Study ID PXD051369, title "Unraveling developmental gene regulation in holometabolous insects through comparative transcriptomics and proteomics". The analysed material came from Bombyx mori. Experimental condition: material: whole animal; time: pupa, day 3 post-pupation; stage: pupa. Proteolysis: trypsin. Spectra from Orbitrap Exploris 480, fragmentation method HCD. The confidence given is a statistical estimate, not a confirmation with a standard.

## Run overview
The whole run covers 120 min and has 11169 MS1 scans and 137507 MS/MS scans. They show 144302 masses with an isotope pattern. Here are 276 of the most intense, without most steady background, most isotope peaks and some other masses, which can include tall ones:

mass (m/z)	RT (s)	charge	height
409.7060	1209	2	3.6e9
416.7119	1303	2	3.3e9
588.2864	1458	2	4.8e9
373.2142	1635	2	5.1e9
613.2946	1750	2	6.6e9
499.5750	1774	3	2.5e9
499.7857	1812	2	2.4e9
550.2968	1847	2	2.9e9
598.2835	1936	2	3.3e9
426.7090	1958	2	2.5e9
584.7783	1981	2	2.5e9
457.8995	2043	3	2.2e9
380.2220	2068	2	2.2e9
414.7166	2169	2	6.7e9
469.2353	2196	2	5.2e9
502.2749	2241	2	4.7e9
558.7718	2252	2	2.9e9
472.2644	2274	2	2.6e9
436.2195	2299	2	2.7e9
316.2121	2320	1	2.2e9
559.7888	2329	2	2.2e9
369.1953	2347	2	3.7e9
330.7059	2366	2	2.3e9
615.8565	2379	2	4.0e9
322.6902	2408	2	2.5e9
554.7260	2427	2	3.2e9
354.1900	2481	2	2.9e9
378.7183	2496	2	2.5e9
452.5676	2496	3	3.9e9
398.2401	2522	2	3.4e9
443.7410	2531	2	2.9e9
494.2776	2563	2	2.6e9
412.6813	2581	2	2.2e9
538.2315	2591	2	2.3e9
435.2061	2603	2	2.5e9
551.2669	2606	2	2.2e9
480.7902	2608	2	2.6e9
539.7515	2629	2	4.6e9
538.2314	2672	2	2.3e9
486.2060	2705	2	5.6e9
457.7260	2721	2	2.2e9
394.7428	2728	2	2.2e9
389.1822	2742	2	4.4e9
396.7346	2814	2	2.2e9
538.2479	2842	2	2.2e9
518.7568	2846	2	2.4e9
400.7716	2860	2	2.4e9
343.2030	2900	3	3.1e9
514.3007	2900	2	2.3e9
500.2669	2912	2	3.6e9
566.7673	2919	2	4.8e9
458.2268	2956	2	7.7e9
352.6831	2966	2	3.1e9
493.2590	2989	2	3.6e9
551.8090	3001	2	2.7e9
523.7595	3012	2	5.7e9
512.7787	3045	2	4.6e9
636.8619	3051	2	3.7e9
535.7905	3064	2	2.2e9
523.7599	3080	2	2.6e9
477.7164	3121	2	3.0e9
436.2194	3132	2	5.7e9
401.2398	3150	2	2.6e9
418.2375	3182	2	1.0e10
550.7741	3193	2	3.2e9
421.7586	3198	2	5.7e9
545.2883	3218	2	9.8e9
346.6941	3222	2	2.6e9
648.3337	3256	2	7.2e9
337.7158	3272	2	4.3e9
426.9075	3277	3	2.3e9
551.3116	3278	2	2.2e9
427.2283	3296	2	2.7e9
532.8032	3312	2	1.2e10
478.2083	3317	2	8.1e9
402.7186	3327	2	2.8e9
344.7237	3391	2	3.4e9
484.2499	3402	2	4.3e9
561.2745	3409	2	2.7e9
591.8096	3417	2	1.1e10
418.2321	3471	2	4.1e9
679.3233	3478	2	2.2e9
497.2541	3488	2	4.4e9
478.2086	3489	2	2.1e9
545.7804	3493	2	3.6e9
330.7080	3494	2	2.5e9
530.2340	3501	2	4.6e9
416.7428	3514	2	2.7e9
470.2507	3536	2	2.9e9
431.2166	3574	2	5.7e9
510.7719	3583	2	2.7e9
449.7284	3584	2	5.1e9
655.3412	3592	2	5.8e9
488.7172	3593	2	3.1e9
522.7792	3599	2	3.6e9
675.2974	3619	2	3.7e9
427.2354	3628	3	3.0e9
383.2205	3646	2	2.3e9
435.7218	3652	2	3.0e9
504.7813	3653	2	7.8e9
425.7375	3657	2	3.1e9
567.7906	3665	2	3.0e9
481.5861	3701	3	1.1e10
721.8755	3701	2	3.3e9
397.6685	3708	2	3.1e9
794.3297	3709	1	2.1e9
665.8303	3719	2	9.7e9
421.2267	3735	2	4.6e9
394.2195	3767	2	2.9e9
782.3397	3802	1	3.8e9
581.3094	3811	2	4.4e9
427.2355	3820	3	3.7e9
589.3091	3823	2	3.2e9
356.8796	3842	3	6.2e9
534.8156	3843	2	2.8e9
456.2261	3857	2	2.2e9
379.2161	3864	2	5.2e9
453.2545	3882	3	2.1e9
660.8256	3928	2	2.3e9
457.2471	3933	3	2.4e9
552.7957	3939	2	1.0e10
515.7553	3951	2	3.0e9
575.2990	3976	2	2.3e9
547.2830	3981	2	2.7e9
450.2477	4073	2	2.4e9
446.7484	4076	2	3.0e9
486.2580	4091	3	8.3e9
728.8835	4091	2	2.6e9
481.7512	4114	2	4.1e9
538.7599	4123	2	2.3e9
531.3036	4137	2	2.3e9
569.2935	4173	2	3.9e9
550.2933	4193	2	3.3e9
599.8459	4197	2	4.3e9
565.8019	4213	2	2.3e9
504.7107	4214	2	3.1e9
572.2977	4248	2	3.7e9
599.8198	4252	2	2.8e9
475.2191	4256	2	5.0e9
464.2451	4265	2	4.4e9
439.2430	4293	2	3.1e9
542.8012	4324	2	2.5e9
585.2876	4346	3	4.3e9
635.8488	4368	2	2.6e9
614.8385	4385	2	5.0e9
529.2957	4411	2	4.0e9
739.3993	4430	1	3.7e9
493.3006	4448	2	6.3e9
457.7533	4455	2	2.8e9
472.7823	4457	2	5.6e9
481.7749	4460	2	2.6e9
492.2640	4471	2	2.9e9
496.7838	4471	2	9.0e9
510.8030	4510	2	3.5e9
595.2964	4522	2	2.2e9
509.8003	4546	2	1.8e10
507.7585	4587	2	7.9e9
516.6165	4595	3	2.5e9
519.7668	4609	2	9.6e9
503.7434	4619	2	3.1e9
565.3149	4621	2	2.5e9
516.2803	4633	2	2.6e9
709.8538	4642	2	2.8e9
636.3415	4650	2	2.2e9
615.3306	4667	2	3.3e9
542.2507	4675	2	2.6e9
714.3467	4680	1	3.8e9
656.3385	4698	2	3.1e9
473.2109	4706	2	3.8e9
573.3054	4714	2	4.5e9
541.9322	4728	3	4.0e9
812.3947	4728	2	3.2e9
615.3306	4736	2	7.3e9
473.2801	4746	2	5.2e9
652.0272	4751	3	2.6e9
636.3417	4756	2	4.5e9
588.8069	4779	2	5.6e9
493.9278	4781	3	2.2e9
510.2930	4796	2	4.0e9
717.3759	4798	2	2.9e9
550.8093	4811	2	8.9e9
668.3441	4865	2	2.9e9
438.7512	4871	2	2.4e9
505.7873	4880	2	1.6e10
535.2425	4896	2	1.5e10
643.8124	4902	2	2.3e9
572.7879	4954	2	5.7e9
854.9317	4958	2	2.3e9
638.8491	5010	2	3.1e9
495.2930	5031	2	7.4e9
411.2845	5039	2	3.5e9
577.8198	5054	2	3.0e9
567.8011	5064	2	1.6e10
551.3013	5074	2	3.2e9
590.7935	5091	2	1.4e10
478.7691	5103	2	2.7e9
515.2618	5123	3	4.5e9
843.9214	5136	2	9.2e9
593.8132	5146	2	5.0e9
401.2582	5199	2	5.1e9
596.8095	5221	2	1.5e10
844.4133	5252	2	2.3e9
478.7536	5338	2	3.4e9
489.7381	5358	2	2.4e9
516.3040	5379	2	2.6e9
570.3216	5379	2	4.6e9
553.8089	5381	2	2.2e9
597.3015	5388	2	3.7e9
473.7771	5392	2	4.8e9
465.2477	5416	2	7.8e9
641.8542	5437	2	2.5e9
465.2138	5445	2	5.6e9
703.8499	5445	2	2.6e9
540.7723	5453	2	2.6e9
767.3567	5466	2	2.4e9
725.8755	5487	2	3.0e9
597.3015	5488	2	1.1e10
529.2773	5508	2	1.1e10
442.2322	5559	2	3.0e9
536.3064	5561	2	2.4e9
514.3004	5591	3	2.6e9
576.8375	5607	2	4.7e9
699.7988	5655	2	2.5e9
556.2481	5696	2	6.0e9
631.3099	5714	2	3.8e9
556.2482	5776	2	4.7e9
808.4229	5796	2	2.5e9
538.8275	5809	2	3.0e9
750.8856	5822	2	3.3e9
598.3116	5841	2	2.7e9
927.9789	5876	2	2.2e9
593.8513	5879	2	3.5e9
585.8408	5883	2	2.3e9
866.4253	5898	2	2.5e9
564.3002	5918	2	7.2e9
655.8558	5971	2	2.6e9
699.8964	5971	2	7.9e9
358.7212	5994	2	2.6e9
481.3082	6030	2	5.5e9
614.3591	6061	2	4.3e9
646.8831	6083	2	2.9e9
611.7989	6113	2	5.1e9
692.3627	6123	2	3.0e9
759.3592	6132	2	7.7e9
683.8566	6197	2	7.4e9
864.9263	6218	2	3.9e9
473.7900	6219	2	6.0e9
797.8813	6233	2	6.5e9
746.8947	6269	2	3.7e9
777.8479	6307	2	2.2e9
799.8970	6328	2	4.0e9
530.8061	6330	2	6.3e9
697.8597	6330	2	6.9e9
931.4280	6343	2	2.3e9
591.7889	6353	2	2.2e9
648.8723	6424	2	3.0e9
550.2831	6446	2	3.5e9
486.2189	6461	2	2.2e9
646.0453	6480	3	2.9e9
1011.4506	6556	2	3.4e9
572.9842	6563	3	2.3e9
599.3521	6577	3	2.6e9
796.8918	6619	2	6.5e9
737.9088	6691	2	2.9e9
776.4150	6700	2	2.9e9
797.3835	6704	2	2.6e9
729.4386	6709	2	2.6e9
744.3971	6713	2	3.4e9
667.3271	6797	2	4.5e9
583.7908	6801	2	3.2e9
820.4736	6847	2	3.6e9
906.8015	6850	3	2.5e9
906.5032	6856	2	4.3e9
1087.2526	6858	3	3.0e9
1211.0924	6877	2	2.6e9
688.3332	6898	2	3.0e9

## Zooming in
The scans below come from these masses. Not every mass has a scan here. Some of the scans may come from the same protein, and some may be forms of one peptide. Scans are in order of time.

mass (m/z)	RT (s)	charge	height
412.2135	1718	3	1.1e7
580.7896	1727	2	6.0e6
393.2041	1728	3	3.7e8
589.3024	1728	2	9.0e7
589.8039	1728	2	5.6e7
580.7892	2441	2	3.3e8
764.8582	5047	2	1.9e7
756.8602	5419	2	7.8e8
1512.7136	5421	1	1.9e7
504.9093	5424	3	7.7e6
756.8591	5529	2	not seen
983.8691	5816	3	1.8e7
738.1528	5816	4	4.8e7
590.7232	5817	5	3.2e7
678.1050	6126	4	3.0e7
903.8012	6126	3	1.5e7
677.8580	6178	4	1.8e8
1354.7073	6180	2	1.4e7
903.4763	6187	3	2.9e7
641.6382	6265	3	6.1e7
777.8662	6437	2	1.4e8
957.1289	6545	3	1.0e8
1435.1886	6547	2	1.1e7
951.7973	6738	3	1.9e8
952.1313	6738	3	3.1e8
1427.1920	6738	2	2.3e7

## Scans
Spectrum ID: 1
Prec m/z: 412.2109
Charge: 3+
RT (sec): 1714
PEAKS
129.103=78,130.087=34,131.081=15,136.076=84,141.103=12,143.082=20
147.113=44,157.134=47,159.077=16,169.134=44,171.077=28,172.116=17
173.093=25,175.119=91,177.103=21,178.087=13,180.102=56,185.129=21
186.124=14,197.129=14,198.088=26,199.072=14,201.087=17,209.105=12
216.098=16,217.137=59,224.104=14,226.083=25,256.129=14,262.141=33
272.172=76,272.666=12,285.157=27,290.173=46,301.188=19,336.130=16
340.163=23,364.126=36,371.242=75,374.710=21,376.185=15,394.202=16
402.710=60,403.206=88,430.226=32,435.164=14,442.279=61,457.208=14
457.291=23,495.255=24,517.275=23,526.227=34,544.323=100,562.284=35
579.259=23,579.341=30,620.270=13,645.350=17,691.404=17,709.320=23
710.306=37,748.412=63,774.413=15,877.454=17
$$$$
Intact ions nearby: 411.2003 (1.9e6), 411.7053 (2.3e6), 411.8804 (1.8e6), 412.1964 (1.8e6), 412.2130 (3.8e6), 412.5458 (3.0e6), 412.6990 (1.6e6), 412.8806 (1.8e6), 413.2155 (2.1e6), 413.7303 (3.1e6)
Proposed sequence: QSAAEGFSK[Carbamidomethyl]PR (0.90)
Protein: beta-glucosidase (692627, Q86D78)
Peak labels: y4 544.323, y1 175.119, y2 272.172, y6 748.412, b6-H2O 526.227, y7-H2O++ 430.226, b2-H2O 198.088, int(FSK[Carbamidomethyl]P) 517.275, b4-H2O 340.163, y3 457.291, y6++ 374.710, y7 877.454, b2 216.098, b2-NH3 199.072, y4++ 272.666

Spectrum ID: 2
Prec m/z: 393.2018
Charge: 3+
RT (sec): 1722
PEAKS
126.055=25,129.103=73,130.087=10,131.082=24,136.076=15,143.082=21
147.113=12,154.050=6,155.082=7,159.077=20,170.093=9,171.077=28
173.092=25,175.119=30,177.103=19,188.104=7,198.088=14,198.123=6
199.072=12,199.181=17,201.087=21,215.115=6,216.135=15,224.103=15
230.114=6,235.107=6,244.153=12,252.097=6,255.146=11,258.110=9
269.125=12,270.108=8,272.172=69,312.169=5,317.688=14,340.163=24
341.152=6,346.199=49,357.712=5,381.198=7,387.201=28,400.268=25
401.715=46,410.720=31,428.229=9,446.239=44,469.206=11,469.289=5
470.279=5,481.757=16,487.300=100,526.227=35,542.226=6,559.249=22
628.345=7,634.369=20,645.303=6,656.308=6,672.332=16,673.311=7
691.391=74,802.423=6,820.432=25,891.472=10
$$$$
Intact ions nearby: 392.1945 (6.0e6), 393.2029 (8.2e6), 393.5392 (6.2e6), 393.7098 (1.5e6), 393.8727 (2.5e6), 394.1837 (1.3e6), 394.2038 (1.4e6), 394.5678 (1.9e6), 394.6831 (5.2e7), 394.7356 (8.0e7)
Against scan 1, the neutral mass is about 57.03 Da lighter. Shared peaks include that scan's y1 and y2. Moved by the same mass, divided by the ion's charge: that scan's y3 to 400.268, y4 to 487.300, y4++ to 244.153, y6 to 691.391, y6++ to 346.199.
Proposed sequence: QSAAEGFSKPR (0.90)
Protein: beta-glucosidase (692627, Q86D78)
Peak labels: y4 487.300, y6 691.391, y2 272.172, y6++ 346.199, y7-H2O++ 401.715, y8++ 446.239, b6-H2O 526.227, y7++ 410.720, y1 175.119, prec-H2O+++ 387.201, y3 400.268, y7 820.432, int(AE-CO) 173.092, b4-H2O 340.163, int(SA-CO) 131.082, int(AE) 201.087, int(AA) 143.082, y5 634.369, int(SA) 159.077, y9++ 481.757, int(SK) 216.135, y5++ 317.688, b2-H2O 198.088, y4++ 244.153, b2-NH3 199.072, b3-H2O 269.125, y2-NH3 255.146, b5-H2O 469.206, y8 891.472, int(AEG) 258.110, b3-NH3 270.108, a2 188.104, y7-H2O 802.423, int(SK-H2O) 198.123, int(SAA) 230.114, int(FS) 235.107, y4-H2O 469.289

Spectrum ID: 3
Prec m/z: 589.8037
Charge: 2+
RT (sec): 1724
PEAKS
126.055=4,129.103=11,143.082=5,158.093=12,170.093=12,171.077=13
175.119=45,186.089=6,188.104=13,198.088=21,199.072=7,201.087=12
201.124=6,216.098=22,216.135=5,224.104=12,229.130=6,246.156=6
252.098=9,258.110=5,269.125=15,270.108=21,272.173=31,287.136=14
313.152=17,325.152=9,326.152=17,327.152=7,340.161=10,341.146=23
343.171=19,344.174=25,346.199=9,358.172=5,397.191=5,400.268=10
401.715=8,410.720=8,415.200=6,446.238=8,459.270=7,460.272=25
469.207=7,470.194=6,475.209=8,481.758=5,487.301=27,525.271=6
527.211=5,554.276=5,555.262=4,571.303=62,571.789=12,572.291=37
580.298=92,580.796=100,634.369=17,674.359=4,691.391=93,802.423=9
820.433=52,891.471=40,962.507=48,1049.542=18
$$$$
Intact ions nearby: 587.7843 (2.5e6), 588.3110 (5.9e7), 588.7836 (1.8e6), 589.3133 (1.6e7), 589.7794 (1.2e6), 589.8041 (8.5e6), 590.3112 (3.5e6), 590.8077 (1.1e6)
Proposed sequence: QSAAEGFSKPR selected as M+1 (0.99)
Protein: beta-glucosidase (692627, Q86D78)
Peak labels: prec-NH3++ 580.796, y6 691.391, prec-H2O++ 580.298, y7 820.433, y9 962.507, y1 175.119, y8 891.471, y2 272.173, y4 487.301, b4-NH3 341.146, b2 216.098, b2-H2O 198.088, b3-NH3 270.108, y10 1049.542, y5 634.369, b3-H2O 269.125, b3 287.136, a2 188.104, int(AE) 201.087, y1-NH3 158.093, y3 400.268, b4-H2O 340.161, y6++ 346.199, y7-H2O 802.423, y7++ 410.720, y8++ 446.238, y7-H2O++ 401.715, b2-NH3 199.072, b5-H2O 469.207, y10++ 525.271, b5-NH3 470.194, b6-NH3 527.211, y9++ 481.758, int(AA) 143.082, int(SK) 216.135, int(AEG) 258.110, b4 358.172, y6-NH3 674.359

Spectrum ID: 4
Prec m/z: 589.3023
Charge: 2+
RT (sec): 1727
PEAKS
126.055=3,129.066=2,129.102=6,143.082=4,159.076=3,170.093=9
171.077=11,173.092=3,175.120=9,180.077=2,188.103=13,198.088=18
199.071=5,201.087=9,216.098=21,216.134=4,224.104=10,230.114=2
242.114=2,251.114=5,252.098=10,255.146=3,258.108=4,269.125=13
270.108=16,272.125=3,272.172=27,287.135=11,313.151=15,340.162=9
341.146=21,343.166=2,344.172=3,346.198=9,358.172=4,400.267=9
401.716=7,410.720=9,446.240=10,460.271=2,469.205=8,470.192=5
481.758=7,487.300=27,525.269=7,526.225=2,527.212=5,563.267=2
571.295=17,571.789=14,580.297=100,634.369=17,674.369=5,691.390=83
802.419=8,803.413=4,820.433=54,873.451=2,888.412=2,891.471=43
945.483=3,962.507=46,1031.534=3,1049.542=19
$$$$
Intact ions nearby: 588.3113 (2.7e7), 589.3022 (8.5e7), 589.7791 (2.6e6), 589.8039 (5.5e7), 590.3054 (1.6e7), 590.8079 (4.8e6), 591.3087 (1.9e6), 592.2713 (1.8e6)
The same neutral mass as scan 2, at another charge and at about the same time. Shared peaks include scan 2's y5, y6, y6++, y7, y7++, y8, y8++ and y9++.
Proposed sequence: QSAAEGFSKPR (0.99)
Protein: beta-glucosidase (692627, Q86D78)
Peak labels: prec-H2O++ 580.297, y6 691.390, y7 820.433, y9 962.507, y8 891.471, y4 487.300, y2 272.172, b4-NH3 341.146, b2 216.098, y10 1049.542, b2-H2O 198.088, y5 634.369, b3-NH3 270.108, b3-H2O 269.125, a2 188.103, b3 287.135, y8++ 446.240, y3 400.267, int(AE) 201.087, y7++ 410.720, y1 175.120, b4-H2O 340.162, y6++ 346.198, y7-H2O 802.419, b5-H2O 469.205, y10++ 525.269, y9++ 481.758, y7-H2O++ 401.716, b6-NH3 527.212, b5-NH3 470.192, b2-NH3 199.071, y6-NH3 674.369, int(AEG) 258.108, b4 358.172, int(SK) 216.134, int(AA) 143.082, y7-NH3 803.413, y2-NH3 255.146, int(AE-CO) 173.092, int(AAE) 272.125, int(SA) 159.076, y9-NH3 945.483, y10-H2O 1031.534, int(SAA) 230.114, b6-H2O 526.225

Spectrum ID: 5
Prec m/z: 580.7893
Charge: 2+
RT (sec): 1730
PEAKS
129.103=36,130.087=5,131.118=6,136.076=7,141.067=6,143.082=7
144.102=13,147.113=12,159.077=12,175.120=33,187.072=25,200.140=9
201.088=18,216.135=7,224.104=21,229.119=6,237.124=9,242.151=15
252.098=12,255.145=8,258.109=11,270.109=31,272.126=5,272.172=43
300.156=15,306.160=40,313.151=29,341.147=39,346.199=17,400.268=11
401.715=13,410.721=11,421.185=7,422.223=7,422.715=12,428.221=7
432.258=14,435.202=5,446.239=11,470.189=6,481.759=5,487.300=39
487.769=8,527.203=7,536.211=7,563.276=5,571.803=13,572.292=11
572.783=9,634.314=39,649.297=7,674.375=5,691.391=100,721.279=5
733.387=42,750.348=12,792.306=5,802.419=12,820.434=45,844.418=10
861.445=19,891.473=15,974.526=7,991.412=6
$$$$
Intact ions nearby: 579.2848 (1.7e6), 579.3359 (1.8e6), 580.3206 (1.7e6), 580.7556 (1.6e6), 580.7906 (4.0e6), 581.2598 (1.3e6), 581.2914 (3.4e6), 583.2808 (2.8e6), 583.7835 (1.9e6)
Compared with scan 2, the neutral mass is about 17.02 Da lighter. Shared peaks include that scan's y4, y6, y6++, y7, y7++, y8, y8++ and y9++.
Proposed sequence: [Gln->pyro-Glu]-QSAAEGFSKPR (0.99)
Protein: beta-glucosidase (692627, Q86D78)
Peak labels: y6 691.391, y7 820.434, y2 272.172, b4 341.147, y4 487.300, y1 175.120, b3 270.109, a4 313.151, int(EG) 187.072, int(AE) 201.088, y6++ 346.199, y8 891.473, y7-H2O++ 401.715, b3-H2O 252.098, y7-H2O 802.419, int(SA) 159.077, y3 400.268, int(AEG) 258.109, y8++ 446.239, y7++ 410.721, y2-NH3 255.145, int(AA) 143.082, int(SK) 216.135, int(SA-H2O) 141.067, b5 470.189, y9++ 481.759, int(AAE) 272.126

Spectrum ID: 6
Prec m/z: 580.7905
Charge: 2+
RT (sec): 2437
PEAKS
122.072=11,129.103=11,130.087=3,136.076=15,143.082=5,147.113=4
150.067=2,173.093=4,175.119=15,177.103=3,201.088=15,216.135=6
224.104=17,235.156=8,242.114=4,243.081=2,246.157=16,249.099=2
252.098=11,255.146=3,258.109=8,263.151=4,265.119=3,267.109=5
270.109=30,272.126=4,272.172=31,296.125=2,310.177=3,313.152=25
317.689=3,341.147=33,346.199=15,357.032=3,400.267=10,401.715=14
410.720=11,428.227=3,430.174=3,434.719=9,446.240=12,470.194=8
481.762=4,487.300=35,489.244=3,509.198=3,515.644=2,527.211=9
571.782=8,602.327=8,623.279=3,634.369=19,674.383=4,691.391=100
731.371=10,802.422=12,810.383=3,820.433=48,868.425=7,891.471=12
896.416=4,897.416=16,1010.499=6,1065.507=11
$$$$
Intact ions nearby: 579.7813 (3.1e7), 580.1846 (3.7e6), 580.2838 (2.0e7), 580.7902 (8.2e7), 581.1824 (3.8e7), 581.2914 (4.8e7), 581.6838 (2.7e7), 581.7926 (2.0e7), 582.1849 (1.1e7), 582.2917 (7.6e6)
The same precursor as scan 5, but 12 min later. The peaks in common include scan 5's y4, y6, y6++, y7, y7++, y8, y8++ and y9++.
Proposed sequence: [Gln->pyro-Glu]-QSAAEGFSKPR (0.99)
Protein: beta-glucosidase (692627, Q86D78)
Peak labels: y6 691.391, y7 820.433, y4 487.300, b4 341.147, y2 272.172, b3 270.109, a4 313.152, y5 634.369, int(AE) 201.088, y6++ 346.199, y1 175.119, y7-H2O++ 401.715, y8 891.471, y7-H2O 802.422, y8++ 446.240, y7++ 410.720, b3-H2O 252.098, y3 400.267, b6 527.211, b5 470.194, int(AEG) 258.109, prec-H2O++ 571.782, int(SK) 216.135, int(AA) 143.082, int(AE-CO) 173.093, y9++ 481.762, a3 242.114, int(AAE) 272.126, y2-NH3 255.146, b6-H2O 509.198, y5++ 317.689

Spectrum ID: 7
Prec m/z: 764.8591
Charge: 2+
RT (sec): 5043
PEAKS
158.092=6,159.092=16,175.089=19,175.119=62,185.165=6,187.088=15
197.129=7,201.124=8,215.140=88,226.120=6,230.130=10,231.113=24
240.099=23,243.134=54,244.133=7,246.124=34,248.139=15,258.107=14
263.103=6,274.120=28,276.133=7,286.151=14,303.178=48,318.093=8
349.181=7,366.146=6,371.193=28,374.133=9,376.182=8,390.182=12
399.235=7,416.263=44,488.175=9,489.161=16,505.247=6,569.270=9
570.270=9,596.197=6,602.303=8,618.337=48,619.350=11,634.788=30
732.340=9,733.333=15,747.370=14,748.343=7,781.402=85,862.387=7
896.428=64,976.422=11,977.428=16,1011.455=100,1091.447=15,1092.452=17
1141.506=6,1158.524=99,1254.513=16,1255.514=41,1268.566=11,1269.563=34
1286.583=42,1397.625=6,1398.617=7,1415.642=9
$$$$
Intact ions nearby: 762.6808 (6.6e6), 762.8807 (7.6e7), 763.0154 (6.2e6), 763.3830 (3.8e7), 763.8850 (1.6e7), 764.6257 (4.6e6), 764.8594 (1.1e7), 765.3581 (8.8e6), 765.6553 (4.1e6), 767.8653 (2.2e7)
Proposed sequence: LEQFDDYW[Oxidation]IQR (0.90)
Protein: beta-glucosidase (692627, Q86D78)
Peak labels: y7 1011.455, y8 1158.524, a2 215.140, y5 781.402, y6 896.428, y1 175.119, b2 243.134, y4 618.337, y2 303.178, y3 416.263, y9 1286.583, y9-NH3 1269.563, y9-H2O++ 634.788, b3 371.193, int(EQ-H2O) 240.099, W immonium 159.092, int(QF-CO) 248.139, int(EQ) 258.107, y2-NH3 286.151, y9-H2O 1268.566, int(QF) 276.133, y10-H2O isotope 1398.617, y3-NH3 399.235, y1-NH3 158.092, y10-H2O 1397.625, y8-NH3 1141.506, int(DDYW[Oxidation]) 596.197, int(FD) 263.103, int(YW[Oxidation]) 366.146

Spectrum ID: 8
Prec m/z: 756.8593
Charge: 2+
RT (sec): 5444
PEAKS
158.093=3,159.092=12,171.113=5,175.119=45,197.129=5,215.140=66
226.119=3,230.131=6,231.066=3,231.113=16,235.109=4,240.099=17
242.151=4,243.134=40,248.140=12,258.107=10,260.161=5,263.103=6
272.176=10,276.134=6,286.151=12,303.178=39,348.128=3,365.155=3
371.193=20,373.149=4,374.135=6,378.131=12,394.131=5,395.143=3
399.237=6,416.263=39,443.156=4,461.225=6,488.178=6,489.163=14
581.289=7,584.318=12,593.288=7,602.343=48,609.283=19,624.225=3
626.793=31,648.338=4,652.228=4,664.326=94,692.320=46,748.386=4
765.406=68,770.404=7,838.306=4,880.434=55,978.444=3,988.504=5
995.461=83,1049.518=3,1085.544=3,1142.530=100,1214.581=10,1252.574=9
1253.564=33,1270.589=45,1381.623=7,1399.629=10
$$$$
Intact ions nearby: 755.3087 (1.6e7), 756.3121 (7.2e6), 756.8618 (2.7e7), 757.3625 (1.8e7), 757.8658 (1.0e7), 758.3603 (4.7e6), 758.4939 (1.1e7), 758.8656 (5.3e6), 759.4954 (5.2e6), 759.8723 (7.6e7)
Compared with scan 7, the neutral mass is about 16.00 Da lighter. The peaks in common include scan 7's b2, b3, y1, y2 and y3. Moved by the same mass: scan 7's y4 to 602.343, y5 to 765.406, y6 to 880.434, y7 to 995.461, y8 to 1142.530.
Proposed sequence: LEQFDDYWIQR (0.99)
Protein: beta-glucosidase (692627, Q86D78)
Peak labels: y8 1142.530, y7 995.461, y5 765.406, a2 215.140, y6 880.434, y4 602.343, y9 1270.589, y1 175.119, b2 243.134, y3 416.263, y2 303.178, y9-NH3 1253.564, y9-H2O++ 626.793, b3 371.193, int(EQ-H2O) 240.099, int(FDD) 378.131, y2-NH3 286.151, W immonium 159.092, int(QF-CO) 248.140, y10 1399.629, int(EQ) 258.107, y9-H2O 1252.574, y10-H2O 1381.623, int(FD) 263.103, int(QF) 276.134, y3-NH3 399.237, int(FD-CO) 235.109, int(IQ) 242.151, y5-NH3 748.386, y1-NH3 158.093

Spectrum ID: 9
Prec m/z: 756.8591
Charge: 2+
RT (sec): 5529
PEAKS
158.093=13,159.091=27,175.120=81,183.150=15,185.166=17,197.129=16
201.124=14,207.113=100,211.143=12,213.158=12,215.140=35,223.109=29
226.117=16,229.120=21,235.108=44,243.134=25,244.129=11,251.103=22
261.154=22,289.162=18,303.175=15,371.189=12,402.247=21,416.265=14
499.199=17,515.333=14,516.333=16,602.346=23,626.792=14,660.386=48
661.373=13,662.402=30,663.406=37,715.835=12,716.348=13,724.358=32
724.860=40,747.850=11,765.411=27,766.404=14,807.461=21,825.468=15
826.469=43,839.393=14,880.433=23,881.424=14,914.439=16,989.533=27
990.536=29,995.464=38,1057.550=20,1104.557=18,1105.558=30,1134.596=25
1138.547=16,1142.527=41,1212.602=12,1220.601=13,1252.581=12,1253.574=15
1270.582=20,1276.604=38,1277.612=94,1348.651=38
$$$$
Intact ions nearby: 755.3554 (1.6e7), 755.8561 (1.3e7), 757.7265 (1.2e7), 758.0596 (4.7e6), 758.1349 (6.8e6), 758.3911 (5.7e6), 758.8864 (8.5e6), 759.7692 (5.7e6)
The same precursor as scan 8. The peaks in common include scan 8's y2, y3, y4, y5, y6, y7, y8 and y9.
Proposed sequence: LEQFDDYWIQR (0.99)
Protein: beta-glucosidase (692627, Q86D78)
Peak labels: y1 175.120, y8 1142.527, y7 995.464, a2 215.140, W immonium 159.091, y5 765.411, b2 243.134, y6 880.433, y4 602.346, y9 1270.582, y9-NH3 1253.574, y2 303.175, y9-H2O++ 626.792, y3 416.265, y1-NH3 158.093, b3 371.189, y9-H2O 1252.581, prec-H2O++ 747.850
Probable co-eluting peptide: YAGDDYYFIINR, 2+, precursor 755.36. Ions: b2 235.108, y2 289.162, y3 402.247, y4 515.333, y5 662.402, y6 825.468

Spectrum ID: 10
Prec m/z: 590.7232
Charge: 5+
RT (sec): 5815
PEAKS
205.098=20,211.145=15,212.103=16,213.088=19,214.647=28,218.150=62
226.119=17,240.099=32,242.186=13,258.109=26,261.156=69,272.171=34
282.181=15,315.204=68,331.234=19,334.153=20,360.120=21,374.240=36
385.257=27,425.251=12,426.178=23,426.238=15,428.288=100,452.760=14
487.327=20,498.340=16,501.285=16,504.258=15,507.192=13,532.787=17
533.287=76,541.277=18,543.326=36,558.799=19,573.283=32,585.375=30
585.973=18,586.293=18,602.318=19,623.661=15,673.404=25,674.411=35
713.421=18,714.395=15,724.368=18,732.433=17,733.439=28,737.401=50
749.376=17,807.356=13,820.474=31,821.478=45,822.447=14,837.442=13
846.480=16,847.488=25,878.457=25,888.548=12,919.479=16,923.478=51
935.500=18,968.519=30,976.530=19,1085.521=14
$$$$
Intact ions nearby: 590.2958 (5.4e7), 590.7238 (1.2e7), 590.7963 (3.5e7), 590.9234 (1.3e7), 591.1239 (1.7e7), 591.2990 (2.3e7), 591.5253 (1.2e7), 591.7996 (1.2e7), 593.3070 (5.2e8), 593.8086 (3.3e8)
Proposed sequence: IKGTSDFLGINHYATHLITGPGIDPIAK (0.90)
Protein: beta-glucosidase (692627, Q86D78)
Peak labels: y4 428.288, y2 218.150, y4++ 214.647, b16++ 878.457, y3 331.234, b6 602.318, b16+++ 585.973, y7 713.421, b7 749.376, int(GPG) 212.103, b9 919.479, b17+++ 623.661, b3-NH3 282.181, b2 242.186, y9-H2O++ 425.251
Probable co-eluting peptide: DPM[Oxidation]FWIINK, 2+, precursor 590.29. Ions: b2 213.088, y2 261.156, y3 374.240, y4 487.327, b4 507.192, y5 673.404, y6 820.474

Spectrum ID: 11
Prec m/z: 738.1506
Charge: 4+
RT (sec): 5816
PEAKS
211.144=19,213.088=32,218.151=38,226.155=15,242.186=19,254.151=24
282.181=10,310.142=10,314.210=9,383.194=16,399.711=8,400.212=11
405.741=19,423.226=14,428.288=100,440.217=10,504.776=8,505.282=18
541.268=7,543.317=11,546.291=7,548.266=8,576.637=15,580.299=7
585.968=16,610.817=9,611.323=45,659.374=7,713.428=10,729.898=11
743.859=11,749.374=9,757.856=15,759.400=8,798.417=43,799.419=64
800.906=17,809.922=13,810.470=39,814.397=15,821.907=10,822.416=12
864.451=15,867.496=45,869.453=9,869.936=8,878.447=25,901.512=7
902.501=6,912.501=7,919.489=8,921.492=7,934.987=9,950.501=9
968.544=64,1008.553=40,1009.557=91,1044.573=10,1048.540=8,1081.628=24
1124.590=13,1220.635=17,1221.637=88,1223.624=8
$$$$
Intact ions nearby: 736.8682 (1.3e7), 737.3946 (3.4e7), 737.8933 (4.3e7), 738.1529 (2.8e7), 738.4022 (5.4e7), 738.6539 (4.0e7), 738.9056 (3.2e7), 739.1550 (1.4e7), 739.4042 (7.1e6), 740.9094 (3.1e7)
The same neutral mass as scan 10, in a different charge state and at about the same time. Recurring here: scan 10's b2, b7, b9, b16++, b16+++, y2, y4 and y7.
Proposed sequence: IKGTSDFLGINHYATHLITGPGIDPIAK (0.99)
Protein: beta-glucosidase (692627, Q86D78)
Peak labels: y4 428.288, y10 968.544, y9 867.496, y8 810.470, y2 218.151, int(DP) 213.088, b16++ 878.447, y11 1081.628, int(PI) 211.144, y8++ 405.741, b2 242.186, b15-H2O++ 800.906, b16+++ 585.968, int(PGID) 383.194, b8-NH3++ 423.226, b15++ 809.922, y5 543.317, b3-NH3 282.181, y20++ 1044.573, y7 713.428, b17++ 934.987, b7 749.374, b16-H2O++ 869.453, y18-H2O++ 950.501, y3-NH3 314.210, b16-NH3++ 869.936, b14++ 759.400, b9 919.489, y17++ 902.501

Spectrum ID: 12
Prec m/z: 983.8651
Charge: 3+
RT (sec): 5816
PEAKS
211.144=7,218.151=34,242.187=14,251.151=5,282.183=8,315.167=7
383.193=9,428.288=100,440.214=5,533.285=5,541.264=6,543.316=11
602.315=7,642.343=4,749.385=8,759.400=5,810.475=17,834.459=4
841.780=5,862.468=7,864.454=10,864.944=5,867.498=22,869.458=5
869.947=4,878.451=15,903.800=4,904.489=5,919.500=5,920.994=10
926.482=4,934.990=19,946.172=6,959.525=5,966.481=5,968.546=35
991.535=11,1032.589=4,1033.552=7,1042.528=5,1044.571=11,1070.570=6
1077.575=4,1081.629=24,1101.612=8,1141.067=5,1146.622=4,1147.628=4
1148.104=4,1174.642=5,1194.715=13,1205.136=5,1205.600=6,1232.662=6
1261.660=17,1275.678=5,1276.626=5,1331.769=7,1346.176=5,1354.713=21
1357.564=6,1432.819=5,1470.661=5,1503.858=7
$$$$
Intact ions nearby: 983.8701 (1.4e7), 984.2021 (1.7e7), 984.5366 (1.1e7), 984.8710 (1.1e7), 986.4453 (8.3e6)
Same neutral mass as scan 11, at another charge and at about the same time. Recurring here: that scan's y2, y4, y5, y8, y9, y10, y11 and y20++.
Proposed sequence: IKGTSDFLGINHYATHLITGPGIDPIAK (0.99)
Protein: beta-glucosidase (692627, Q86D78)
Peak labels: y4 428.288, y10 968.546, y2 218.151, y11 1081.629, y9 867.498, y26++ 1354.713, b17++ 934.990, y8 810.475, b24++ 1261.660, b16++ 878.451, b2 242.187, y12 1194.715, y20++ 1044.571, b18++ 991.535, y5 543.316, int(PGID) 383.193, b7 749.385, b3-NH3 282.183, int(PI) 211.144, b6 602.315, b19-NH3++ 1033.552, b8 862.468, y15 1503.858, y13 1331.769, y27+++ 946.172, b20++ 1070.570, y14 1432.819, y22++ 1174.642, y24++ 1275.678, y18++ 959.525, b14++ 759.400, int(HL) 251.151, b9 919.500, b12++ 642.343, b11 isotope 1147.628, b17-NH3++ 926.482, b11 1146.622

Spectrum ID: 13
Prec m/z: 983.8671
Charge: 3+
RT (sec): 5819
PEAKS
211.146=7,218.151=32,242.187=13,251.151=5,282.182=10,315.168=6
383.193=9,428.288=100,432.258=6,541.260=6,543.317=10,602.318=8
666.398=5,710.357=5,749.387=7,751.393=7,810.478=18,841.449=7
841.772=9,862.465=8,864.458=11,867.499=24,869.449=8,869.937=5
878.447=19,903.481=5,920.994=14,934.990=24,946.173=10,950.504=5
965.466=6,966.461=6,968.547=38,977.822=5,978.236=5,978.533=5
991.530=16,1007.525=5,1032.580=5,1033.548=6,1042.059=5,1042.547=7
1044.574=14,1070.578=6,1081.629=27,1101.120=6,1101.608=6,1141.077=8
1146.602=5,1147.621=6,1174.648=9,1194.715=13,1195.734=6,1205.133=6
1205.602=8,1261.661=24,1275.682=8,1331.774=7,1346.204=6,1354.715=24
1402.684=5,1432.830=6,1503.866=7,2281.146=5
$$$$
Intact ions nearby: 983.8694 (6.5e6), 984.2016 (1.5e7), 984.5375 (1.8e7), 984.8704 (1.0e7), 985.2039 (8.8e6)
Same neutral mass as scan 10, at another charge and at about the same time. Recurring here: scan 10's b2, b6, b7, b16++, y2 and y4.
Proposed sequence: IKGTSDFLGINHYATHLITGPGIDPIAK (0.99)
Protein: beta-glucosidase (692627, Q86D78)
Peak labels: y4 428.288, y10 968.547, y2 218.151, y11 1081.629, y26++ 1354.715, b24++ 1261.661, y9 867.499, b17++ 934.990, b16++ 878.447, y8 810.478, b18++ 991.530, y20++ 1044.574, y12 1194.715, b2 242.187, b3-NH3 282.182, y5 543.317, y27+++ 946.173, int(PGID) 383.193, y22++ 1174.648, b16-H2O++ 869.449, b8 862.465, b6 602.318, y24++ 1275.682, y15 1503.866, y13 1331.774, b7 749.387, int(PI) 211.146, y21++ 1101.120, b19-NH3++ 1033.548, y14 1432.830, b20++ 1070.578, b22++ 1147.621, y26-NH3++ 1346.204, b16-NH3++ 869.937, b19++ 1042.059, int(HL) 251.151, y26+++ 903.481, b10 1032.580, y13++ 666.398, y18-H2O++ 950.504

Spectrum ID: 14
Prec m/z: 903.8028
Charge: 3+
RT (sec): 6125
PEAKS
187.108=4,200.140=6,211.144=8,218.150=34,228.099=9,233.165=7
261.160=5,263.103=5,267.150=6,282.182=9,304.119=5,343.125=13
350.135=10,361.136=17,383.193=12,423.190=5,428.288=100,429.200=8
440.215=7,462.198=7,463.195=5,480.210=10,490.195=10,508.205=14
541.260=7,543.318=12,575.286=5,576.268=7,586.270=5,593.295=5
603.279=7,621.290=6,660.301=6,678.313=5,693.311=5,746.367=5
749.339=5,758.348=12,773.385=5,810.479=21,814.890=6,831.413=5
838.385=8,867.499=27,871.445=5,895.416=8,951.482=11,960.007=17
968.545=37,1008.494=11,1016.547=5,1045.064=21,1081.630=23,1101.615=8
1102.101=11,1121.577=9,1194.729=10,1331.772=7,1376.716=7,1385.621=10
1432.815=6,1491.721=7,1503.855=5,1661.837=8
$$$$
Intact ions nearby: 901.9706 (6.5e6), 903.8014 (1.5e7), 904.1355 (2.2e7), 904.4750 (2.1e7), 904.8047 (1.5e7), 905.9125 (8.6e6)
Against scan 11, the neutral mass is about 240.19 Da lighter. Recurring here: scan 11's y2, y4, y5, y8, y9, y10 and y11. Shifted by that mass, divided by the ion's charge: scan 11's b16++ to 758.348 (b14++ here), b17++ to 814.890 (b15++ here).
Proposed sequence: GTSDFLGIN[Deamidated]HYATHLITGPGIDPIAK (0.95)
Protein: beta-glucosidase (692627, Q86D78)
Peak labels: y4 428.288, y10 968.545, y2 218.150, y9 867.499, y11 1081.630, y20++ 1045.064, y8 810.479, b4 361.136, y18++ 960.007, b5 508.205, b4-H2O 343.125, int(PGID) 383.193, y5 543.318, b14++ 758.348, b5-H2O 490.195, a5 480.210, int(SDF) 350.135, int(PIA) 282.182, b3-H2O 228.099, y21++ 1101.615, int(PI) 211.144, b6-H2O 603.279, y13 1331.772, int(FL-CO) 233.165, b15++ 814.890, b7-H2O 660.301, b6 621.290, y14 1432.815, y2-H2O 200.140, y19++ 1016.547, y15 1503.855, a6 593.295, int(FL) 261.160, b14-H2O++ 749.339, b8-H2O 773.385, b7 678.313, int(DF) 263.103

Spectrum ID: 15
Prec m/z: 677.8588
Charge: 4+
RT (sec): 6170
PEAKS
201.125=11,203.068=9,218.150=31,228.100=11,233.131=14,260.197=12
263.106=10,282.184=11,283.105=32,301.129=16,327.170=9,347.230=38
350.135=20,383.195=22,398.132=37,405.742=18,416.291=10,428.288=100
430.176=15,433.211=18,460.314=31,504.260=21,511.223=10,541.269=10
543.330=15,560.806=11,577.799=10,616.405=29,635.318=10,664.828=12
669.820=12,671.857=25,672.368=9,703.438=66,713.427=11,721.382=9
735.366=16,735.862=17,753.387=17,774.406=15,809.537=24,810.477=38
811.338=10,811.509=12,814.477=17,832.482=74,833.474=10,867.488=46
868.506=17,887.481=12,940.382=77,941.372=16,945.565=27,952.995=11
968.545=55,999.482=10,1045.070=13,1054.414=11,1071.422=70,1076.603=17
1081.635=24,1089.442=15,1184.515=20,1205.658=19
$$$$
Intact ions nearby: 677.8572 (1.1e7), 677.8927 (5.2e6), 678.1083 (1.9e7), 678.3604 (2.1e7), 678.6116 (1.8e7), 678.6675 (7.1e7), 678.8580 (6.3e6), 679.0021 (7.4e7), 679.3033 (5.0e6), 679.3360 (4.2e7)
Relative to scan 14, the neutral mass is about 0.98 Da lighter. Shared peaks include that scan's y2, y4, y8, y9, y10 and y11.
Proposed sequence: GTSDFLGINHYATHLITGPGIDPIAK (0.90)
Protein: beta-glucosidase (692627, Q86D78)
Peak labels: y4 428.288, y10 968.545, y9 867.488, y8 810.477, y2 218.150, y11 1081.635, int(PGID) 383.195, int(SDF) 350.135, y8++ 405.742, int(DFLG) 433.211, int(PIA) 282.184, y2-NH3 201.125, b3-H2O 228.100, y7 713.427

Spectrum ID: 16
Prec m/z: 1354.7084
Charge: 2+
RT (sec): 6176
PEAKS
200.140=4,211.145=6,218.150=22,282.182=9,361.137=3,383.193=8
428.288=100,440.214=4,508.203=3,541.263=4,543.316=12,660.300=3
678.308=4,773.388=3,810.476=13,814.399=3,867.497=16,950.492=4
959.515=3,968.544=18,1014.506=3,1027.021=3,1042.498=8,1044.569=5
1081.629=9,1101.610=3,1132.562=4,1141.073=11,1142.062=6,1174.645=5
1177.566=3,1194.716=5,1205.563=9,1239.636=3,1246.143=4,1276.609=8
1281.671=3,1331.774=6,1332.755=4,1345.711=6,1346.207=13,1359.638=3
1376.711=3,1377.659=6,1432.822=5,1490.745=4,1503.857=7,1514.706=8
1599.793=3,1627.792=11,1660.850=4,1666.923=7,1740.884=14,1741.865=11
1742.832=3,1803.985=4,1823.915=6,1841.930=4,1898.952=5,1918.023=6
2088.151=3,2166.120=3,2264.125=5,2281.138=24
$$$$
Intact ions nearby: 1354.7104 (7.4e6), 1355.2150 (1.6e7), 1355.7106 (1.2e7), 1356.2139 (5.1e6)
Same neutral mass as scan 15, at another charge and at about the same time. The peaks in common include scan 15's y2, y4, y8, y9, y10 and y11.
Proposed sequence: GTSDFLGINHYATHLITGPGIDPIAK (0.99)
Protein: beta-glucosidase (692627, Q86D78)
Peak labels: y4 428.288, b22 2281.138, y2 218.150, y10 968.544, y9 867.497, b16 1740.884, prec-NH3++ 1346.207, y8 810.476, y5 543.316, b22++ 1141.073, b15 1627.792, b11 1205.563, y11 1081.629, int(PIA) 282.182, b10 1042.498, b14 1514.706, int(PGID) 383.193, b12 1276.609, y15 1503.857, y16 1666.923, b13 1377.659, y18 1918.023, prec-H2O++ 1345.711, int(PI) 211.145, y13 1331.774, b17-H2O 1823.915, y12 1194.716, y14 1432.822, b18 1898.952, y20++ 1044.569, y22++ 1174.645, b22-NH3 2264.125, b22-NH3++ 1132.562, y17 1803.985, b17 1841.930, b24++ 1246.143, y2-H2O 200.140, b7 678.308, y20 2088.151, b21 2166.120, y18++ 959.515, a10 1014.506, b5 508.203, b7-H2O 660.300, a11 1177.566, b15++ 814.399, a15 1599.793, b8-H2O 773.388, b13-H2O 1359.638, b20++ 1027.021, b4 361.137

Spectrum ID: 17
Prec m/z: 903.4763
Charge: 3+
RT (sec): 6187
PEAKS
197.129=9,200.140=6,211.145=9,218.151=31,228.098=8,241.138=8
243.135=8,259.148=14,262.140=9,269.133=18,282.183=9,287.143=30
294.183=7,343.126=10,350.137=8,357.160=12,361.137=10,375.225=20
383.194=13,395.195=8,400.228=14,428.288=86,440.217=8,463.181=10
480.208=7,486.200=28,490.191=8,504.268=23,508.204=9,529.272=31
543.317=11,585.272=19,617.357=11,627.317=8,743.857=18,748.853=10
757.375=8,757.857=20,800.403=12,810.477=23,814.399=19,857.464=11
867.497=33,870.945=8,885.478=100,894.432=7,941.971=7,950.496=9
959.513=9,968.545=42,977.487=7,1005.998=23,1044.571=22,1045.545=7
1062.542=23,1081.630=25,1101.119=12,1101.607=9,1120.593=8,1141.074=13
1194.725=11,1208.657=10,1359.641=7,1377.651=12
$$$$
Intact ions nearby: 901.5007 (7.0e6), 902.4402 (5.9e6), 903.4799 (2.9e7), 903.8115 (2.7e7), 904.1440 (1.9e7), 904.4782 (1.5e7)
The same neutral mass as scan 15, at another charge and at about the same time. Shared peaks include that scan's y2, y4, y8, y9, y10 and y11.
Proposed sequence: GTSDFLGINHYATHLITGPGIDPIAK (0.99)
Protein: beta-glucosidase (692627, Q86D78)
Peak labels: y4 428.288, y10 968.545, y9 867.497, y2 218.151, y11 1081.630, y8 810.477, y20++ 1044.571, b14++ 757.857, b15++ 814.399, b22++ 1141.074, int(PGID) 383.194, b13 1377.651, y21++ 1101.119, y5 543.317, y12 1194.725, b14-H2O++ 748.853, b4 361.137, b4-H2O 343.126, y18++ 959.513, int(PIA) 282.183, b5 508.204, int(PI) 211.145, int(SDF) 350.137, b16++ 870.945, b3-H2O 228.098, b5-H2O 490.191, b13-H2O 1359.641, a5 480.208, y2-H2O 200.140

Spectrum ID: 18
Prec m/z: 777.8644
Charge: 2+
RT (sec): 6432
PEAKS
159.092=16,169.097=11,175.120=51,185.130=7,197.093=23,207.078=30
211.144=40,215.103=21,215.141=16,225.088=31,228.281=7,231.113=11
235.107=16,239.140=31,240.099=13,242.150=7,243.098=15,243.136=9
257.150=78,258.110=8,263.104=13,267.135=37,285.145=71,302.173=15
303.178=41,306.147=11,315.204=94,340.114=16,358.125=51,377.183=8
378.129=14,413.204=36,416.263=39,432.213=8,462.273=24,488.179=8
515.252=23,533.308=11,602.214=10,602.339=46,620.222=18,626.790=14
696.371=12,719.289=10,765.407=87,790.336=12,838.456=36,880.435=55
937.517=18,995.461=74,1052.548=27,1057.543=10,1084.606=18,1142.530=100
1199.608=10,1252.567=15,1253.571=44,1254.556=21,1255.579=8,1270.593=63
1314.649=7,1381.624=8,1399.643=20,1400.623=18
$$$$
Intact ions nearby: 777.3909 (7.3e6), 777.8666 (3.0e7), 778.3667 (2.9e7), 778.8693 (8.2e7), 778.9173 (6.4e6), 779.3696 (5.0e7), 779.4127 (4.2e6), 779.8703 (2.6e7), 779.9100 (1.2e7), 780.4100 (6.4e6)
Relative to scan 8, this peptide measures about 42.01 Da heavier. Recurring here: scan 8's y3, y4, y5, y6, y7, y8, y9 and y10. Moved by the same mass: that scan's b2 to 285.145, b3 to 413.204.
Proposed sequence: [Acetyl]-LEQFDDYWIQR (0.85); or something unlisted (0.15)
Protein: beta-glucosidase (692627, Q86D78)
Peak labels: y8 1142.530, y5 765.407, a2 257.150, y7 995.461, b2 285.145, y9 1270.593, y6 880.435, y1 175.120, y4 602.339, y9-NH3 1253.571, y2 303.178, y3 416.263, b2-H2O 267.135, b3 413.204, y10 1399.643, int(FD-CO) 235.107, W immonium 159.092, b9 1252.567, int(FDD) 378.129, y9-H2O++ 626.790, int(EQ-H2O) 240.099, int(FD) 263.104, int(EQ) 258.110, y10-H2O 1381.624, int(IQ) 242.150

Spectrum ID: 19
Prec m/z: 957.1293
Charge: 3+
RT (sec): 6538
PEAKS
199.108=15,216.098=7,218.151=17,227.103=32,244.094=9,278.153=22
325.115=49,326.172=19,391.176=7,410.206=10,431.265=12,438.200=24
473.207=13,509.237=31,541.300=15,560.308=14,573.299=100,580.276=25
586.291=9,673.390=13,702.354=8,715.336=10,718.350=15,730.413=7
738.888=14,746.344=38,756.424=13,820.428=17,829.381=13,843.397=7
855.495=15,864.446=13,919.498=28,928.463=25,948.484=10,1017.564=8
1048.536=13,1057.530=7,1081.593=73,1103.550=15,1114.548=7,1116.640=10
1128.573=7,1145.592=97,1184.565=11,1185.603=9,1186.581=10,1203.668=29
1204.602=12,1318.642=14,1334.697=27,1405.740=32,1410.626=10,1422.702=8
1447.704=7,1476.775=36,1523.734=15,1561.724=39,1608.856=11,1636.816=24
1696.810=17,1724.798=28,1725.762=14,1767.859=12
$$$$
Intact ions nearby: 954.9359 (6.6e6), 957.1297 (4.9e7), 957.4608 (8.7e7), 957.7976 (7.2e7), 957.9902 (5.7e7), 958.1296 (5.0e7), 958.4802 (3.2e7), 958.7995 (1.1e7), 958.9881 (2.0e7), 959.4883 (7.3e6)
Proposed sequence: FGWFAHPIFTNEGGYPEVM[Oxidation]IENVAK (0.99)
Protein: beta-glucosidase (692627, Q86D78)
Peak labels: y10++ 573.299, y10 1145.592, y10-CH4SO 1081.593, b14 1561.724, b6 746.344, int(PE) 227.103, y8 919.498, b15 1724.798, int(PEV) 326.172, y7 820.428, y2 218.151, int(PE-CO) 199.108, a6 718.350, y10-CH4SO++ 541.300, b9 1103.550, y8-CH4SO 855.495, y5 560.308, b11 1318.642, y6 673.390, y9 1048.536, y7-CH4SO 756.424, int(PEVM[Oxidation]) 473.207, b10 1204.602, y4 431.265, b10-H2O 1186.581, b12-H2O++ 715.336, int(NE) 244.094, int(PEVM[Oxidation]I) 586.291, int(PIFTNE) 702.354, y13 1422.702, b3 391.176, int(TN) 216.098, y10-NH3 1128.573, b7 843.397

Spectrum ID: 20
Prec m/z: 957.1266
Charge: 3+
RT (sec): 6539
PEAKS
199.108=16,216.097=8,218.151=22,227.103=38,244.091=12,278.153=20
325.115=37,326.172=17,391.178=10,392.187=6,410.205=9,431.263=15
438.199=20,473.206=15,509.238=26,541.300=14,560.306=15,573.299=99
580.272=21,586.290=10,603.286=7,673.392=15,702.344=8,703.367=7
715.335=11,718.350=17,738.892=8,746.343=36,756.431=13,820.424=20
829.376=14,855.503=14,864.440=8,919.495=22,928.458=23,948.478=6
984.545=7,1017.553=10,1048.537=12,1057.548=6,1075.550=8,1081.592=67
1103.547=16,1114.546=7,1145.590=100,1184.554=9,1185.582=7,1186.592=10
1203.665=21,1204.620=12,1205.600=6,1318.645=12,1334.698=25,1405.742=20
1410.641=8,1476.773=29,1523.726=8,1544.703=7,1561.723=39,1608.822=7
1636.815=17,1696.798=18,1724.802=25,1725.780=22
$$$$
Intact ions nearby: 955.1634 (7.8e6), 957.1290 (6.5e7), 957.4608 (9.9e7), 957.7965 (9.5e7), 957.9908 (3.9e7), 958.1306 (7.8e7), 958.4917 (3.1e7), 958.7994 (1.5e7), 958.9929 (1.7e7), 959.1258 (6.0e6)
The same precursor as scan 19 and at about the same time. Shared peaks include that scan's y4, y5, y6, y7, y8, y9, y10 and y10++.
Proposed sequence: FGWFAHPIFTNEGGYPEVM[Oxidation]IENVAK (0.99)
Protein: beta-glucosidase (692627, Q86D78)
Peak labels: y10 1145.590, y10++ 573.299, y10-CH4SO 1081.592, b14 1561.723, int(PE) 227.103, b6 746.343, b15 1724.802, y2 218.151, y8 919.495, y7 820.424, a15 1696.798, int(PEV) 326.172, a6 718.350, int(PE-CO) 199.108, b9 1103.547, int(PEVM[Oxidation]) 473.206, y6 673.392, y5 560.306, y4 431.263, y10-CH4SO++ 541.300, y7-CH4SO 756.431, y9 1048.537, b11 1318.645, b12-H2O++ 715.335, b3 391.178, b10-H2O 1186.592, int(PEVM[Oxidation]I) 586.290, int(TN) 216.097, int(PIFTNE) 702.344, a9 1075.550, y9-CH4SO 984.545, b14-NH3 1544.703

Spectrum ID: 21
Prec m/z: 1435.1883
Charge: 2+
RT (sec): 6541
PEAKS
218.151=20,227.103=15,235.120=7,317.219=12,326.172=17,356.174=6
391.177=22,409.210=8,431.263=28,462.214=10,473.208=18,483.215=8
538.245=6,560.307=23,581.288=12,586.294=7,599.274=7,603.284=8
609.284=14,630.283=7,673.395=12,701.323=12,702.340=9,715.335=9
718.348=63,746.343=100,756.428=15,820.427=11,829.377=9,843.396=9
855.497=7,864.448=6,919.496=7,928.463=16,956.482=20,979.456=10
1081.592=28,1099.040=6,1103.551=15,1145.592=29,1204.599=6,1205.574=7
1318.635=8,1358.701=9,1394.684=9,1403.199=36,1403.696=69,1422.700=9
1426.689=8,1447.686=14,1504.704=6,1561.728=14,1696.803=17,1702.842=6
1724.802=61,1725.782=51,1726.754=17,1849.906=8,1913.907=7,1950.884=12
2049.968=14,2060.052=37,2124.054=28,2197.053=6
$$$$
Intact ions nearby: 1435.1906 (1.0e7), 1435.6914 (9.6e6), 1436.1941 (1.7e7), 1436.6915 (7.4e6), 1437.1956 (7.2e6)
The same neutral mass as scan 19, in a different charge state and at about the same time. Shared peaks include scan 19's y2, y4, y5, y6, y7, y8, y10 and y13.
Proposed sequence: FGWFAHPIFTNEGGYPEVM[Oxidation]IENVAK (0.99)
Protein: beta-glucosidase (692627, Q86D78)
Peak labels: b6 746.343, prec-CH4SO++ isotope 1403.696, a6 718.348, b15 1724.802, y19-CH4SO 2060.052, prec-CH4SO++ 1403.199, y10 1145.592, y19 2124.054, y10-CH4SO 1081.592, y4 431.263, y5 560.307, b3 391.177, y2 218.151, b8 956.482, int(PEVM[Oxidation]) 473.208, int(PEV) 326.172, a15 1696.803, y7-CH4SO 756.428, int(PE) 227.103, b9 1103.551, b18 2049.968, b5 609.284, b12 1447.686, b14 1561.728, y3 317.219, b17 1950.884, y6 673.395, a5 581.288, y7 820.427, int(GWFA) 462.214, b7 843.396, y13-CH4SO 1358.701, b12-H2O++ 715.335, y13 1422.700, prec-NH3++ 1426.689, b11 1318.635, y17-CH4SO 1849.906, int(PEVM[Oxidation]I) 586.294, y8 919.496, y17 1913.907, int(HP) 235.120, y8-CH4SO 855.497, y16-CH4SO 1702.842, int(FAH) 356.174, b10 1204.599, b4 538.245, b13 1504.704

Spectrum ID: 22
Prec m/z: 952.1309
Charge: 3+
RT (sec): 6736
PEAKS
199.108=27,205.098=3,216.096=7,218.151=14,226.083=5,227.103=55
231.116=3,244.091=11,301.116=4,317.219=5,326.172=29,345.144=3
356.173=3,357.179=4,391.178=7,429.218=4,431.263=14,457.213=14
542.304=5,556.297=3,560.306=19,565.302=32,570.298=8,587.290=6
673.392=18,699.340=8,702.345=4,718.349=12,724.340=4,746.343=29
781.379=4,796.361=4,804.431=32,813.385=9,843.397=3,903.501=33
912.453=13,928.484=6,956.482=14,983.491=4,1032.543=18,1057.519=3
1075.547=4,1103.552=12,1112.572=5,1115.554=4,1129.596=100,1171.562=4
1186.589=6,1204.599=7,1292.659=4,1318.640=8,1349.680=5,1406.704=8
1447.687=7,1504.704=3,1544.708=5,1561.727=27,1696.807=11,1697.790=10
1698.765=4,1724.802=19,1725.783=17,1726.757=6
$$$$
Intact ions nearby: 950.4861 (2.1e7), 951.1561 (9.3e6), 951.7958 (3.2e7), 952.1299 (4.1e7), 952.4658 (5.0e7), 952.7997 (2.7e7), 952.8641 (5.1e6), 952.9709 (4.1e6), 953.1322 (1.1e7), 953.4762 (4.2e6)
Proposed sequence: FGWFAHPIFTNEGGYPEVMIENVAK selected as M+1 (0.99)
Protein: beta-glucosidase (692627, Q86D78)
Peak labels: y10 1129.596, int(PE) 227.103, y8 903.501, y7 804.431, y10++ 565.302, int(PEV) 326.172, b6 746.343, b14 1561.727, int(PE-CO) 199.108, b15 1724.802, y5 560.306, y6 673.392, y9 1032.543, b8 956.482, int(PEVM) 457.213, y2 218.151, y4 431.263, a6 718.349, b9 1103.552, a15 1696.807, int(PEVMI) 570.298, b11 1318.640, int(PEVMIE) 699.340, y13 1406.704, int(TN) 216.096, b3 391.178, b10 1204.599, b12 1447.687, b10-H2O 1186.589, a8 928.484, y10-NH3 1112.572, b14-NH3 1544.708, y3 317.219, y12 1349.680, int(PIFTNE) 702.345, int(IEN) 357.179, int(NEG) 301.116, b12++ 724.340, y11 1292.659, b7 843.397, b2 205.098, int(TNE) 345.144, int(FAH) 356.173, b13 1504.704, int(VM) 231.116, y10-H2O++ 556.297

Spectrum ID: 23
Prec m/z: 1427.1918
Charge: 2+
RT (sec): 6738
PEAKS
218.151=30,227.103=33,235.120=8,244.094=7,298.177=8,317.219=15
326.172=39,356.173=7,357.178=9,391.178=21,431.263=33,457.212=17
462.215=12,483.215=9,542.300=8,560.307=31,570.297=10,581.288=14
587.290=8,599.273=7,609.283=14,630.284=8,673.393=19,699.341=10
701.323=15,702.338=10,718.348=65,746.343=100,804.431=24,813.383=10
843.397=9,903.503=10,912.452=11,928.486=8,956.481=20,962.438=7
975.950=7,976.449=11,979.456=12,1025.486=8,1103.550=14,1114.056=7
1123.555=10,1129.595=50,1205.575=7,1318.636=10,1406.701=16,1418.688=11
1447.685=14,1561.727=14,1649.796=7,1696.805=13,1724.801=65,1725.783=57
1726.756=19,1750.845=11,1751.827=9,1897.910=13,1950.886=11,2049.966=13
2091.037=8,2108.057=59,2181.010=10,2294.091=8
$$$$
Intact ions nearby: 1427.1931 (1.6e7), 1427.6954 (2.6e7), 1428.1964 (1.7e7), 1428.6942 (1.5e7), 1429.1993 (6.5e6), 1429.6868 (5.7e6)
Against scan 20, this peptide measures about 15.99 Da lighter. The peaks in common include scan 20's b9, b11, b14, b15, y2, y4, y5 and y6. Moved by the same mass: that scan's y7 to 804.431, y8 to 903.503, y10 to 1129.595.
Proposed sequence: FGWFAHPIFTNEGGYPEVMIENVAK (0.99)
Protein: beta-glucosidase (692627, Q86D78)
Peak labels: b6 746.343, b15 1724.801, a6 718.348, y19 2108.057, y10 1129.595, int(PEV) 326.172, int(PE) 227.103, y4 431.263, y5 560.307, y2 218.151, y7 804.431, b3 391.178, b8 956.481, y6 673.393, int(PEVM) 457.212, y13 1406.701, y3 317.219, b14 1561.727, b9 1103.550, b5 609.283, a5 581.288, b12 1447.685, b18 2049.966, a15 1696.805, y17 1897.910, int(GWFA) 462.215, b17 1950.886, y16 1750.845, b17++ isotope 976.449, prec-NH3++ 1418.688, int(PEVMI) 570.297, y8 903.503, b19 2181.010, b11 1318.636, int(PEVMIE) 699.341, b7 843.397, int(IEN) 357.178, y19-NH3 2091.037, int(HP) 235.120, a8 928.486, b18++ 1025.486, b20 2294.091, y5-H2O 542.300, int(NE) 244.094, y15 1649.796, y20-H2O++ 1114.056, b17++ 975.950, int(FAH) 356.173

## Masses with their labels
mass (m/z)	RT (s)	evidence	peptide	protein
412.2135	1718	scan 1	QSAAEGFSK[Carbamidomethyl]PR	beta-glucosidase (Q86D78)
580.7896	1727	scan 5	[Gln->pyro-Glu]-QSAAEGFSKPR	beta-glucosidase (Q86D78)
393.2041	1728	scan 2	QSAAEGFSKPR	beta-glucosidase (Q86D78)
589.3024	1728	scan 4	QSAAEGFSKPR	beta-glucosidase (Q86D78)
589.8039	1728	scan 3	QSAAEGFSKPR selected as M+1	beta-glucosidase (Q86D78)
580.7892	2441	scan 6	[Gln->pyro-Glu]-QSAAEGFSKPR	beta-glucosidase (Q86D78)
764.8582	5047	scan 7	LEQFDDYW[Oxidation]IQR	beta-glucosidase (Q86D78)
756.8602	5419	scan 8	LEQFDDYWIQR	beta-glucosidase (Q86D78)
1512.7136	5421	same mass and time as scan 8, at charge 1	LEQFDDYWIQR	beta-glucosidase (Q86D78)
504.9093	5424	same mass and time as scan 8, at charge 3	LEQFDDYWIQR	beta-glucosidase (Q86D78)
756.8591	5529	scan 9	LEQFDDYWIQR	beta-glucosidase (Q86D78)
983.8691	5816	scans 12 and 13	IKGTSDFLGINHYATHLITGPGIDPIAK	beta-glucosidase (Q86D78)
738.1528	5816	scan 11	IKGTSDFLGINHYATHLITGPGIDPIAK	beta-glucosidase (Q86D78)
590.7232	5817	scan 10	IKGTSDFLGINHYATHLITGPGIDPIAK	beta-glucosidase (Q86D78)
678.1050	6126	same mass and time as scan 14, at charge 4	GTSDFLGIN[Deamidated]HYATHLITGPGIDPIAK	beta-glucosidase (Q86D78)
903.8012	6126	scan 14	GTSDFLGIN[Deamidated]HYATHLITGPGIDPIAK	beta-glucosidase (Q86D78)
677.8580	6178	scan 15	GTSDFLGINHYATHLITGPGIDPIAK	beta-glucosidase (Q86D78)
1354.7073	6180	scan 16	GTSDFLGINHYATHLITGPGIDPIAK	beta-glucosidase (Q86D78)
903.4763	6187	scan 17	GTSDFLGINHYATHLITGPGIDPIAK	beta-glucosidase (Q86D78)
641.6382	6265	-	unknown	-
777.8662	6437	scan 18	[Acetyl]-LEQFDDYWIQR	beta-glucosidase (Q86D78)
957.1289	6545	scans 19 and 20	FGWFAHPIFTNEGGYPEVM[Oxidation]IENVAK	beta-glucosidase (Q86D78)
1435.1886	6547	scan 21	FGWFAHPIFTNEGGYPEVM[Oxidation]IENVAK	beta-glucosidase (Q86D78)
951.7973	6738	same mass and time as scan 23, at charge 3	FGWFAHPIFTNEGGYPEVMIENVAK	beta-glucosidase (Q86D78)
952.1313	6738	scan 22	FGWFAHPIFTNEGGYPEVMIENVAK selected as M+1	beta-glucosidase (Q86D78)
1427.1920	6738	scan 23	FGWFAHPIFTNEGGYPEVMIENVAK	beta-glucosidase (Q86D78)

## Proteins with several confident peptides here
- Scans 1, 2, 3, 4, 5, 6, 7, 8, 9, 10, 11, 12, 13, 14, 15, 16, 17, 18, 19, 20, 21, 22 and 23: 5 peptides of beta-glucosidase (692627, Q86D78). These scans cover residues 271-345 of its 491 residues.